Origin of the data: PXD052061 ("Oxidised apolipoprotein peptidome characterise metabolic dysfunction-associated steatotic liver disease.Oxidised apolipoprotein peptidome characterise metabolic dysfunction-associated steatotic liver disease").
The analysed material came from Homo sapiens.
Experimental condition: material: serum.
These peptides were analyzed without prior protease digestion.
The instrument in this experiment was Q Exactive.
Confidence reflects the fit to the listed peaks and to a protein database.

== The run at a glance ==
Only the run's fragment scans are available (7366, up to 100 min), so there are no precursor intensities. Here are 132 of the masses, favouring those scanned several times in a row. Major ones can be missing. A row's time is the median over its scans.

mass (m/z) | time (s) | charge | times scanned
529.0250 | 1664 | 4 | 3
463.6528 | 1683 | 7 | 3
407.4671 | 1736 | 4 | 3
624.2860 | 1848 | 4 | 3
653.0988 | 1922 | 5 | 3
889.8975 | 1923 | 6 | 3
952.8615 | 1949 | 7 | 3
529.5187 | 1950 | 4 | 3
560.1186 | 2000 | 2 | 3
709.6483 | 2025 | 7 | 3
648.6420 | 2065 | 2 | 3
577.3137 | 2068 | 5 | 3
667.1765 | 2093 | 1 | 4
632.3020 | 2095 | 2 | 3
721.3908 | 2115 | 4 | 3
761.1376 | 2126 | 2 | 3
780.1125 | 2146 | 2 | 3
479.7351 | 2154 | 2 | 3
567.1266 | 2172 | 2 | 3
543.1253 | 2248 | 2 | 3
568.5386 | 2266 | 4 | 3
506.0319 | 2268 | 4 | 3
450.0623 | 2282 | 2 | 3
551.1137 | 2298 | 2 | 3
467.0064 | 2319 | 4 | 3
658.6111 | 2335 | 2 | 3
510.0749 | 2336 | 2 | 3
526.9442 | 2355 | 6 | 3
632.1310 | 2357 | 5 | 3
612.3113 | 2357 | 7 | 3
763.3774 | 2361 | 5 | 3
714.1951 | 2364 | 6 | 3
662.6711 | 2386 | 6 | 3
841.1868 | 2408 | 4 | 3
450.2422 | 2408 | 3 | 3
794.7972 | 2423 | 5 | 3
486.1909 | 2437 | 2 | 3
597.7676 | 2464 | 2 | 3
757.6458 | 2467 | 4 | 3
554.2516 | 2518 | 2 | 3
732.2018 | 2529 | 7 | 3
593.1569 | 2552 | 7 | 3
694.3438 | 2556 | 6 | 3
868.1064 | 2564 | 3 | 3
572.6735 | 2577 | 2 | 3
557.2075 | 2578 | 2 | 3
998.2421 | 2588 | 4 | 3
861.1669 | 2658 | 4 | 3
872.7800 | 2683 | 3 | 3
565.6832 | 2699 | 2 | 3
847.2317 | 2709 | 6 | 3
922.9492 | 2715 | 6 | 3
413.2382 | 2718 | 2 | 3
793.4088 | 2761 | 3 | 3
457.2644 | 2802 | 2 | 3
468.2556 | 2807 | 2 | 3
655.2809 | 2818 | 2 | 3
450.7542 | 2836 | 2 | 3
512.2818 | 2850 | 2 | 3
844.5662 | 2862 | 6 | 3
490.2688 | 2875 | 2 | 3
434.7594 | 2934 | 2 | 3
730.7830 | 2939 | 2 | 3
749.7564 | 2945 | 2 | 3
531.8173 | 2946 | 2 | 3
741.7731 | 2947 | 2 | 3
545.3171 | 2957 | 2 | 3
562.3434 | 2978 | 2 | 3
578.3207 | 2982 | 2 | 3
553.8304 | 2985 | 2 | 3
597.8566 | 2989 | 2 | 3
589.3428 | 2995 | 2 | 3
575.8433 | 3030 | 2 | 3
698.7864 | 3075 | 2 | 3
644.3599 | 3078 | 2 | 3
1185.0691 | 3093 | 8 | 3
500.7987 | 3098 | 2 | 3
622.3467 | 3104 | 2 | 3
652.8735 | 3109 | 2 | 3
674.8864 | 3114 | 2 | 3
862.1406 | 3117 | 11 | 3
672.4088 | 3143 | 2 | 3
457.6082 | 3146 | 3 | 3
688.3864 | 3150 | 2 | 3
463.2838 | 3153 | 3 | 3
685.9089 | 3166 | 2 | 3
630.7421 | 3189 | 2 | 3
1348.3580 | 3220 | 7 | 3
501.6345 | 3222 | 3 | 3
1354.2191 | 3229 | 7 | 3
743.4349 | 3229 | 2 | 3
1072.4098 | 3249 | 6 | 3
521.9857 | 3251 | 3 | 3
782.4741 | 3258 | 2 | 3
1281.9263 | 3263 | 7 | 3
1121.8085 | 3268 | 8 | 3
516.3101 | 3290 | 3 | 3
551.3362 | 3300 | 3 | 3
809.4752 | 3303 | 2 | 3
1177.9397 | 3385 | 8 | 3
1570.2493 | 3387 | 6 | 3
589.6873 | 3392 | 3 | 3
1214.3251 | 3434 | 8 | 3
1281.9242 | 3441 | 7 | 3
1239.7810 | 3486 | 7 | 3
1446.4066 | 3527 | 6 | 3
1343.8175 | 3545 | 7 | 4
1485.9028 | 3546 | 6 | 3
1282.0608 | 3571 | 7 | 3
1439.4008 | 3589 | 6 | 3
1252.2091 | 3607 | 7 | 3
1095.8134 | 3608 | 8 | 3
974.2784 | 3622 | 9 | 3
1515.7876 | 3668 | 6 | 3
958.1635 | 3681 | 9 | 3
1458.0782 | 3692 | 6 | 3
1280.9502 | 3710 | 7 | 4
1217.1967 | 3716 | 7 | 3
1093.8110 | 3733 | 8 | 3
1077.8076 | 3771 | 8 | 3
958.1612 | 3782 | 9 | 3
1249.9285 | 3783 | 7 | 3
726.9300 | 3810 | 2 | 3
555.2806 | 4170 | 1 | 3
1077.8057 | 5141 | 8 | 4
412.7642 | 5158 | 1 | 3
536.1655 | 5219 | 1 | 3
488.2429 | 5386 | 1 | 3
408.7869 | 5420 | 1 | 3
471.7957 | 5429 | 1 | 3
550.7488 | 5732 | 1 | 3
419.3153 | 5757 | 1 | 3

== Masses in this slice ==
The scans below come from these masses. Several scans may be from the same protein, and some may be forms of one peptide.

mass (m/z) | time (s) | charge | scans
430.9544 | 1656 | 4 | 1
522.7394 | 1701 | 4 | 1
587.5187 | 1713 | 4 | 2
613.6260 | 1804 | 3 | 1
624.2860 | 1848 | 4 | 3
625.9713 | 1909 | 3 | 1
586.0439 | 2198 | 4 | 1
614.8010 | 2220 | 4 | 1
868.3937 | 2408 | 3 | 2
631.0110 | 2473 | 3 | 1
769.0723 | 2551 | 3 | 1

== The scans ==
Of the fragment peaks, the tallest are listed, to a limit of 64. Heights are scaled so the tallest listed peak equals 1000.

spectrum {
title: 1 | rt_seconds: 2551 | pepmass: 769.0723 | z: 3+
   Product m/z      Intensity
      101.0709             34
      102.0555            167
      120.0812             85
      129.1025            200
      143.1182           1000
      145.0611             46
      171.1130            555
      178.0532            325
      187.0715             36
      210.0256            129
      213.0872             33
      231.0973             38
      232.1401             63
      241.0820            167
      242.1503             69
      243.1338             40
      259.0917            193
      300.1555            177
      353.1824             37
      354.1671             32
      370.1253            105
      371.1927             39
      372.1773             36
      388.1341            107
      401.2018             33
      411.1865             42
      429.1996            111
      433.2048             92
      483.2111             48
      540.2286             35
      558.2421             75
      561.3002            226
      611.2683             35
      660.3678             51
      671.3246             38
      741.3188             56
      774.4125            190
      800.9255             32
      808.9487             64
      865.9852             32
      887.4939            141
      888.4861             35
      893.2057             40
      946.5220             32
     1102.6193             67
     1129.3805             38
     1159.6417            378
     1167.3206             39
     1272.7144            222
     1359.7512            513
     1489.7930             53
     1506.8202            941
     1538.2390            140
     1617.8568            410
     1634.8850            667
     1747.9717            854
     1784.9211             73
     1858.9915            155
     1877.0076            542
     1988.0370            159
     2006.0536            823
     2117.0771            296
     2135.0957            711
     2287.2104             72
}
Ions assigned: 101.07: imm Q; 102.06: imm E; 120.08: imm F; 143.12: a2; 145.06: internal-GS; 171.11: b2; 231.10: internal-EE-CO; 241.08: internal-EE-H2O; 242.15: internal-LQ; 243.13: internal-LE; 259.09: internal-EE; 300.16: b3; 353.18: internal-ELQ-H2O; 354.17: internal-LEE-H2O; 370.13: internal-EEE-H2O; 371.19: internal-ELQ; 372.18: internal-LEE; 388.13: internal-EEE; 401.20: a4; 411.19: b4-H2O; 429.20: b4; 433.20: y5; 540.23: b5-H2O; 558.24: b5; 561.30: y6; 660.37: y7; 671.32: b6; 774.41: y8; 808.95: y16-H2O^2; 887.49: y9; 1102.62: y11; 1159.64: y12; 1272.71: y13; 1359.75: y14; 1489.79: y15-NH3; 1506.82: y15; 1617.86: y16-NH3; 1634.89: y16; 1747.97: y17; 1858.99: y18-H2O; 1877.01: y18; 1988.04: y19-H2O; 2006.05: y19; 2117.08: y20-H2O; 2135.10: y20
Assignment: GLEEELQFSLGSKINVKVGGNS
ID confidence: confident, 99%
Protein: Complement C4-A (C4A, P0C0L4) (or a close relative)

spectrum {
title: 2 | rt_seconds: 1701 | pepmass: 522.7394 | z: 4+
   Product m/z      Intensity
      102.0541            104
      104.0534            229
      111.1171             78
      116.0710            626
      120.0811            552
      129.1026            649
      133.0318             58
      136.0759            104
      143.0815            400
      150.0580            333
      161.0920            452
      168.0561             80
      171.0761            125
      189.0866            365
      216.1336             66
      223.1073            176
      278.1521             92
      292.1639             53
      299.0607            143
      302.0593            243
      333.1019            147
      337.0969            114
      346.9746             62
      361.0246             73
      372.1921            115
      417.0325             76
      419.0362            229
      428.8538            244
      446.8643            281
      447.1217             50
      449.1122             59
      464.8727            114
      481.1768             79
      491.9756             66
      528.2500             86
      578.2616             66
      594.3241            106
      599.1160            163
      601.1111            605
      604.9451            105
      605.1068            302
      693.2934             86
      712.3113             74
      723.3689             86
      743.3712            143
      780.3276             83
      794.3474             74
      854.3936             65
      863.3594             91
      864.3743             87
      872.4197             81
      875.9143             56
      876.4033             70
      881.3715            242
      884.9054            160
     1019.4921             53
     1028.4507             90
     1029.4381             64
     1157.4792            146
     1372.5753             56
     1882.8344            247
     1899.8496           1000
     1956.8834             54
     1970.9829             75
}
Ions assigned: 102.05: imm E; 104.05: imm M; 120.08: imm F; 136.08: imm Y; 150.06: y1; 161.09: a2; 171.08: b2-H2O; 189.09: b2; 278.15: y2; 372.19: y6^2; 528.25: y4; 604.95: y15^3; 743.37: y6; 854.39: y7-H2O; 863.36: b8-H2O; 872.42: y7; 881.37: b8; 1019.49: y8; 1882.83: y16-NH3; 1899.85: y16
Assignment: STSYNRGDSTFESKSYKM
ID confidence: confident, 99%
Protein: Fibrinogen alpha chain (FGA, P02671)

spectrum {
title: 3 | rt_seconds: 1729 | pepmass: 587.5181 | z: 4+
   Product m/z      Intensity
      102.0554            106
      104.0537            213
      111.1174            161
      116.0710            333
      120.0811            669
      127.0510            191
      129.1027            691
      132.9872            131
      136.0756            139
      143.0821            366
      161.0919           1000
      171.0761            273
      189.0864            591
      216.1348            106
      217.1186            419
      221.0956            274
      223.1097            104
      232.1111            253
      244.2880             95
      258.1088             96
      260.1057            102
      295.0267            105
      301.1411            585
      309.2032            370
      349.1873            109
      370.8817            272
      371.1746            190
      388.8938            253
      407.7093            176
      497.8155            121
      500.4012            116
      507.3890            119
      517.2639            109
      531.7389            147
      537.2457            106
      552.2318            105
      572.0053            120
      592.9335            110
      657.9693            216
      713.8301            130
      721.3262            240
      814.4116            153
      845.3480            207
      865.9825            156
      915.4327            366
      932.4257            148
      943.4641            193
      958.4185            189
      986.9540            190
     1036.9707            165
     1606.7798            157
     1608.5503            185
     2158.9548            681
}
Ions assigned: 102.06: imm E; 104.05: imm M; 120.08: imm F; 136.08: imm Y; 161.09: a2; 171.08: b2-H2O; 189.09: b2; 221.10: y2; 258.11: b3-H2O; 349.19: y3; 407.71: y7^2; 537.25: y9-NH3^2; 814.41: y7; 943.46: y8; 1606.78: y14; 2158.95: y19
Assignment: TSSTSYNRGDSTFESKSYKMA
ID confidence: fairly confident, 90%
Protein: Fibrinogen alpha chain (FGA, P02671)

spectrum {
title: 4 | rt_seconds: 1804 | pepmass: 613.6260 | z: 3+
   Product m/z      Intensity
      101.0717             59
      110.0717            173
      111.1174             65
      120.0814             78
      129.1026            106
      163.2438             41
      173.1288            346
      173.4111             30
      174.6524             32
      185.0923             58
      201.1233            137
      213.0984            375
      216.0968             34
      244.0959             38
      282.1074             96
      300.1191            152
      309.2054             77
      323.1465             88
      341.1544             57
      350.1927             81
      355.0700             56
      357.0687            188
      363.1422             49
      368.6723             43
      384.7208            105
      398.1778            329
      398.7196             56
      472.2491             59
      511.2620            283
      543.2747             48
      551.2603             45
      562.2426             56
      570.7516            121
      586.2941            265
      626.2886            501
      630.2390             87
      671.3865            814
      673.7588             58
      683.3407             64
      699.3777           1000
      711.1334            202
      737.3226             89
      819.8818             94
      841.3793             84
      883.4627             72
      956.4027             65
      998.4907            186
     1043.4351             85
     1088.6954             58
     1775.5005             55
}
Ions assigned: 101.07: imm Q; 110.07: imm H; 173.13: a2; 185.09: internal-PS; 201.12: b2; 213.10: y2; 216.10: internal-SQ; 282.11: internal-PSD-H2O; 300.12: internal-PSD; 323.15: y3-H2O; 341.15: y3; 350.19: b6^2; 368.67: y7-H2O^2; 398.18: y4; 398.72: b7^2; 472.25: b4; 511.26: y5; 570.75: y11^2; 586.29: b5; 626.29: y6; 630.24: internal-PSDSQD; 671.39: a6; 699.38: b6; 737.32: y7-NH3; 819.88: y15^2; 841.38: y8; 883.46: b8; 956.40: y9; 998.49: b9; 1043.44: y10
Assignment: SLDRNLPSDSQDLGQHG
ID confidence: confident, 99%
Protein: Serglycin (SRGN, P10124)

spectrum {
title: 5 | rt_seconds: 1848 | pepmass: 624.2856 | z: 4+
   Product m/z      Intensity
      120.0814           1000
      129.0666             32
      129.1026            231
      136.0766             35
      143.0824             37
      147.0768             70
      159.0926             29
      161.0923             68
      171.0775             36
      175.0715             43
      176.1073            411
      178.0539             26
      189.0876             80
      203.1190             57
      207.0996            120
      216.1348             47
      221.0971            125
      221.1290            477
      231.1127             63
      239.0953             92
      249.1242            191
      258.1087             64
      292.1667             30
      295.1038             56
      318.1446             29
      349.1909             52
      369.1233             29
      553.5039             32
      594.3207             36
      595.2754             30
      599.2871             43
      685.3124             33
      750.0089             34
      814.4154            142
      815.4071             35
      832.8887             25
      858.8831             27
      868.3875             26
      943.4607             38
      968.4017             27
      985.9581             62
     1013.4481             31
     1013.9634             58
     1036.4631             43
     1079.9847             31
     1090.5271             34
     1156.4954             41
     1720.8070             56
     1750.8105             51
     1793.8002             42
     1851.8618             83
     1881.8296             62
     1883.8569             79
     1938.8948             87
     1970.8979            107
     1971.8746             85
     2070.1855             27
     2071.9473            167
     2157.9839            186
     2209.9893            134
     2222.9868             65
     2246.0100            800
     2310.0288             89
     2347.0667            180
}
Against scan 3, this peptide measures about 147.07 Da heavier. The peaks in common include scan 3's y2, y3, y7 and y8.
Ions assigned: 120.08: imm F; 136.08: imm Y; 147.08: internal-SS-CO; 161.09: internal-TS-CO; 171.08: internal-TS-H2O; 175.07: internal-SS; 189.09: internal-TS; 216.13: internal-SK; 221.10: y2; 221.13: a2; 231.11: b2-H2O; 249.12: b2; 292.17: internal-YK; 318.14: b3-H2O; 349.19: y3; 599.29: y5; 814.42: y7; 943.46: y8; 985.96: y17^2; 1036.46: y18^2; 1079.98: y19^2; 1090.53: y9; 1720.81: y15; 1883.86: y16; 1970.90: y17; 2071.95: y18; 2246.01: y20; 2347.07: y21
Assignment: FTSSTSYNRGDSTFESKSYKMA
ID confidence: confident, 99%
Protein: Fibrinogen alpha chain (FGA, P02671)

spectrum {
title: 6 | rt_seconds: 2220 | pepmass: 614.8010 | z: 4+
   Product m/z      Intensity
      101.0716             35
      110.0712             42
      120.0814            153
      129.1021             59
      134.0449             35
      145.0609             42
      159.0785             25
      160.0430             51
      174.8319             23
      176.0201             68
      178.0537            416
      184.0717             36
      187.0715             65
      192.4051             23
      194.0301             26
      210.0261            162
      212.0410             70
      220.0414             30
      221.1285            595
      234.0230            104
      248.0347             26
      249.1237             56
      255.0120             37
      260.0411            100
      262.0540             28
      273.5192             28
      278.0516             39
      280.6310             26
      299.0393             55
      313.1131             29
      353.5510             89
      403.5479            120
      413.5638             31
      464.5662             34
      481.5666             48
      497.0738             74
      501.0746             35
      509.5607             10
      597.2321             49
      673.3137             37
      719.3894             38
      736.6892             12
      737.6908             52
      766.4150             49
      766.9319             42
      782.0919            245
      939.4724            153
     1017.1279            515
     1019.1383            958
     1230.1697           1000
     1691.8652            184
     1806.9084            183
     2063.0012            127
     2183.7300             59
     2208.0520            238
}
Ions assigned: 120.08: imm F; 134.04: y1; 221.13: a2; 249.12: b2; 719.39: y6; 736.69: y20^3; 766.42: y13^2; 939.47: y16^2; 1691.87: y14; 1806.91: y15; 2063.00: b19-H2O; 2208.05: y20
Assignment: TFGSGEADC(cam)GLRPLFEKKSLED
ID confidence: fairly confident, 90%
Protein: Prothrombin (F2, P00734)

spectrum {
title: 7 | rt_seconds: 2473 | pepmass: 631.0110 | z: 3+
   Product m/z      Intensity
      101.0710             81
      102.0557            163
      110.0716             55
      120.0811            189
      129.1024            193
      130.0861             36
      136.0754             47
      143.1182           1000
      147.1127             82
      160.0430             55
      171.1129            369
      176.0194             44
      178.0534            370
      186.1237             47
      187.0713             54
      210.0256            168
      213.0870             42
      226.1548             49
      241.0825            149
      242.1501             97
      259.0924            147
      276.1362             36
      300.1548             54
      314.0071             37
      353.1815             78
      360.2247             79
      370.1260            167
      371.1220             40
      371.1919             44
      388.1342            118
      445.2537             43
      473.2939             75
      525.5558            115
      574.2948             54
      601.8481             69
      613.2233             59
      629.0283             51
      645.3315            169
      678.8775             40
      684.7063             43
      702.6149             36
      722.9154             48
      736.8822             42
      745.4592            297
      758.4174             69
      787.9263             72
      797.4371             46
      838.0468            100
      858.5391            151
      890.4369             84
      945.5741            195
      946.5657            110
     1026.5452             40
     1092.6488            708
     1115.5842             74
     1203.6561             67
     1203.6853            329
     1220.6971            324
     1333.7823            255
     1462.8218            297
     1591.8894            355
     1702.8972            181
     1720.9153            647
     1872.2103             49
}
Against scan 1, this peptide measures about 414.18 Da lighter. The peaks in common include scan 1's b2 and b3. Moved by the same mass: scan 1's y6 to 147.11 (y1 here), y8 to 360.22 (y3 here), y12 to 745.46 (y7 here), y13 to 858.54 (y8 here), y14 to 945.57 (y9 here).
Ions assigned: 101.07: imm Q; 102.06: imm E; 120.08: imm F; 129.10: y1-H2O; 130.09: y1-NH3; 143.12: a2; 147.11: y1; 171.11: b2; 241.08: internal-EE-H2O; 242.15: internal-LQ; 259.09: internal-EE; 276.14: internal-QF; 300.15: b3; 353.18: internal-ELQ-H2O; 360.22: y3; 370.13: internal-EEE-H2O; 371.19: internal-ELQ; 388.13: internal-EEE; 473.29: y9^2; 601.85: y11-H2O^2; 722.92: y13-H2O^2; 745.46: y7; 787.93: y14-NH3^2; 858.54: y8; 945.57: y9; 1092.65: y10; 1203.69: y11-NH3; 1220.70: y11; 1333.78: y12; 1462.82: y13; 1591.89: y14; 1702.90: y15-H2O; 1720.92: y15
Assignment: GLEEELQFSLGSKINVK
ID confidence: confident, 99%
Protein: Complement C4-A (C4A, P0C0L4) (or a close relative)

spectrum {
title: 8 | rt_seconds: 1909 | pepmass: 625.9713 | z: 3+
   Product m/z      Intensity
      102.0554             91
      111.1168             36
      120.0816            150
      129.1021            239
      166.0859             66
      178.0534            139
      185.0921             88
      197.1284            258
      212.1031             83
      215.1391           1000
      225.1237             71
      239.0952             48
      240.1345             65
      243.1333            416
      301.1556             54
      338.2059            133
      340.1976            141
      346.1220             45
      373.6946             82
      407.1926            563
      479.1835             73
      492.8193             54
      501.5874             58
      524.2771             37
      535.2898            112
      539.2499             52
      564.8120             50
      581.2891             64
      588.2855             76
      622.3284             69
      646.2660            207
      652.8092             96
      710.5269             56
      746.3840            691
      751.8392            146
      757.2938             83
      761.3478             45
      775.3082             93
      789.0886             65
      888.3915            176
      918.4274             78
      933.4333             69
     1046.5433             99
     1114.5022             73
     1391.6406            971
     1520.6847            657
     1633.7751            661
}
Ions assigned: 102.06: a1; 120.08: imm F; 166.09: y1; 185.09: internal-PS; 212.10: internal-PN; 215.14: a2; 225.12: b2-H2O; 243.13: b2; 338.21: b3-H2O; 340.20: internal-PNK; 346.12: internal-ESE; 373.69: y7^2; 407.19: y4; 535.29: y5; 588.29: y11^2; 652.81: y12^2; 746.38: y7; 751.84: y14-H2O^2; 918.43: y9; 1391.64: y13; 1520.68: y14; 1633.78: y15
Assignment: EILESEEKGDPNKPSGF
ID confidence: confident, 99%
Protein: PDZ and LIM domain protein 1 (PDLIM1, O00151)

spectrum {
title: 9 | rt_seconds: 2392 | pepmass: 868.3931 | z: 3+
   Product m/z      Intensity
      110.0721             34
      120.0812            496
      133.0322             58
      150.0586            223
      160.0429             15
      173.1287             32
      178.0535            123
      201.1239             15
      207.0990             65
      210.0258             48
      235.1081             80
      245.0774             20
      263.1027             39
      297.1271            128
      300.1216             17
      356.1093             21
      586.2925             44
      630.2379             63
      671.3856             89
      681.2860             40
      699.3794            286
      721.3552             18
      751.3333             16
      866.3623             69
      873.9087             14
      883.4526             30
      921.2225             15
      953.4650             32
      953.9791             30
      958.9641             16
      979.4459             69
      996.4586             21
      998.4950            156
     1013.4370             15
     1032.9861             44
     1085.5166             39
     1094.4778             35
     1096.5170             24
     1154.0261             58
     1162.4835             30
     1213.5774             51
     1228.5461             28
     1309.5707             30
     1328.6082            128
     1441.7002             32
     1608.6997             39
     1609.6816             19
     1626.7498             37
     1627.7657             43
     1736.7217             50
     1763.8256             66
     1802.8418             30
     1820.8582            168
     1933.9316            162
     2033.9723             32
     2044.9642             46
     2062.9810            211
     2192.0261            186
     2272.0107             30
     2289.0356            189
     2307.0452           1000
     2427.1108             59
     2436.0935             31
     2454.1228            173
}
Against scan 4, the neutral mass is about 764.30 Da heavier. The peaks in common include scan 4's b2, b5, b6, b8 and b9. Moved by the same mass: that scan's y4 to 1162.48 (y10 here).
Ions assigned: 110.07: imm H; 120.08: imm F; 150.06: y1; 173.13: a2; 201.12: b2; 235.11: internal-DF-CO; 245.08: internal-ED; 263.10: internal-DF; 297.13: y2; 300.12: internal-PSD; 586.29: b5; 630.24: internal-PSDSQD; 671.39: a6; 699.38: b6; 721.36: b13^2; 873.91: b16-NH3^2; 883.45: b8; 958.96: b18-NH3^2; 998.50: b9; 1085.52: b10; 1096.52: b20^2; 1154.03: b21^2; 1162.48: y10; 1213.58: b11; 1328.61: b12; 1441.70: b13; 1626.75: b15; 1627.77: b15 M+1; 1763.83: b16; 1802.84: b17-H2O; 1820.86: b17; 1933.93: b18; 2044.96: b19-H2O; 2062.98: b19; 2192.03: b20; 2289.04: b21-H2O; 2307.05: b21; 2436.09: b22-H2O; 2454.12: b22
Assignment: SLDRNLPSDSQDLGQHGLEEDFM
ID confidence: confident, 99%
Protein: Serglycin (SRGN, P10124)

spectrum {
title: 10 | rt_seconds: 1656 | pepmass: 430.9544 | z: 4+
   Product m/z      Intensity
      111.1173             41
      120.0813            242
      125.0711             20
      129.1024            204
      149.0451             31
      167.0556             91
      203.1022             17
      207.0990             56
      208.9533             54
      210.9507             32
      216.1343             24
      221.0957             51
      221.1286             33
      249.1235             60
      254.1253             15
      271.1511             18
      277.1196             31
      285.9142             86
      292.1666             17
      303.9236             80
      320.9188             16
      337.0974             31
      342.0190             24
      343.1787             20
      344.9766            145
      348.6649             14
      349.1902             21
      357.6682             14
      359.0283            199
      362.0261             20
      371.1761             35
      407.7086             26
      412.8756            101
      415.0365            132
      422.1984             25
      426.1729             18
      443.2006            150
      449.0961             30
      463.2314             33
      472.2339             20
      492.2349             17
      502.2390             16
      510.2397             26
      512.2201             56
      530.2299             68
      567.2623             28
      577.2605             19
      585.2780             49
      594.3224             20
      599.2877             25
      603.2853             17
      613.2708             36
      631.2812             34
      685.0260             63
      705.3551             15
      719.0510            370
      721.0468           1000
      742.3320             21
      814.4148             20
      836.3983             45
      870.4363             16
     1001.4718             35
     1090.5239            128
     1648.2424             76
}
Against scan 3, this peptide measures about 626.25 Da lighter. Shared peaks include scan 3's y2, y3, y7 and y7^2.
Ions assigned: 120.08: imm F; 221.10: y2; 254.13: b2-NH3; 271.15: b2; 349.19: y3; 407.71: y7^2; 426.17: b4-NH3; 443.20: b4; 463.23: y8-H2O^2; 472.23: y8^2; 502.24: a5; 510.24: internal-SYKM; 512.22: b5-H2O; 530.23: b5; 599.29: y5; 603.29: a6; 613.27: b6-H2O; 631.28: b6; 814.41: y7; 1090.52: y9
Assignment: NRGDSTFESKSYKMA
ID confidence: confident, 99%
Protein: Fibrinogen alpha chain (FGA, P02671)

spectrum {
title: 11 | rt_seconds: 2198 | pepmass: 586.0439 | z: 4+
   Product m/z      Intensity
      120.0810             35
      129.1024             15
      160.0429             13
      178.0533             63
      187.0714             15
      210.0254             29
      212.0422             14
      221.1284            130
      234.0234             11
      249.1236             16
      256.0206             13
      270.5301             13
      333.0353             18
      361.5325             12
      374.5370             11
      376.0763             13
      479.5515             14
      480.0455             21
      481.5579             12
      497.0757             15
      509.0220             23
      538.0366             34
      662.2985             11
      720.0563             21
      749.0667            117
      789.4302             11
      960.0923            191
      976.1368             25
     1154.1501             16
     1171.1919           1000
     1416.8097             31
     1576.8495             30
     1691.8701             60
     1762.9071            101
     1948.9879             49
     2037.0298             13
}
Compared with scan 6, this peptide measures about 115.03 Da lighter. Shared peaks include scan 6's b2. Shifted by that mass: that scan's y14 to 1576.85 (y13 here), y15 to 1691.87 (y14 here).
Ions assigned: 120.08: imm F; 221.13: a2; 249.12: b2; 1416.81: y12; 1576.85: y13; 1691.87: y14; 1762.91: y15; 1948.99: y17
Assignment: TFGSGEADC(cam)GLRPLFEKKSLE
ID confidence: fairly confident, 90%
Protein: Prothrombin (F2, P00734)

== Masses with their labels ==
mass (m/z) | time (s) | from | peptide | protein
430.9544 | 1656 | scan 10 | NRGDSTFESKSYKMA | FGA
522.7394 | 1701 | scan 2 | STSYNRGDSTFESKSYKM | FGA
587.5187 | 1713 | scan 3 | TSSTSYNRGDSTFESKSYKMA | FGA
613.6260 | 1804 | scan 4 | SLDRNLPSDSQDLGQHG | SRGN
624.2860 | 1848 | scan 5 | FTSSTSYNRGDSTFESKSYKMA | FGA
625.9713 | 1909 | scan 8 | EILESEEKGDPNKPSGF | PDLIM1
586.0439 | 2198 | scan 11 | TFGSGEADC(cam)GLRPLFEKKSLE | F2
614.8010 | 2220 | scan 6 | TFGSGEADC(cam)GLRPLFEKKSLED | F2
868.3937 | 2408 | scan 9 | SLDRNLPSDSQDLGQHGLEEDFM | SRGN
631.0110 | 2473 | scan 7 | GLEEELQFSLGSKINVK | C4A (or a close relative)
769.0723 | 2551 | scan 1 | GLEEELQFSLGSKINVKVGGNS | C4A (or a close relative)

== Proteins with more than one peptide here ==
- Scans 1 and 7: 2 peptides of Complement C4-A (C4A, P0C0L4). These scans cover residues 1353-1374 of its 1744 residues. Each could also come from a close relative.
- Scans 2, 3, 5 and 10: 4 peptides of Fibrinogen alpha chain (FGA, P02671). These scans cover residues 583-604 of its 866 residues.
- Scans 4 and 9: 2 peptides of Serglycin (SRGN, P10124). These scans cover residues 135-157 of its 158 residues.
- Scans 6 and 11: 2 peptides of Prothrombin (F2, P00734). These scans cover residues 328-349 of its 622 residues.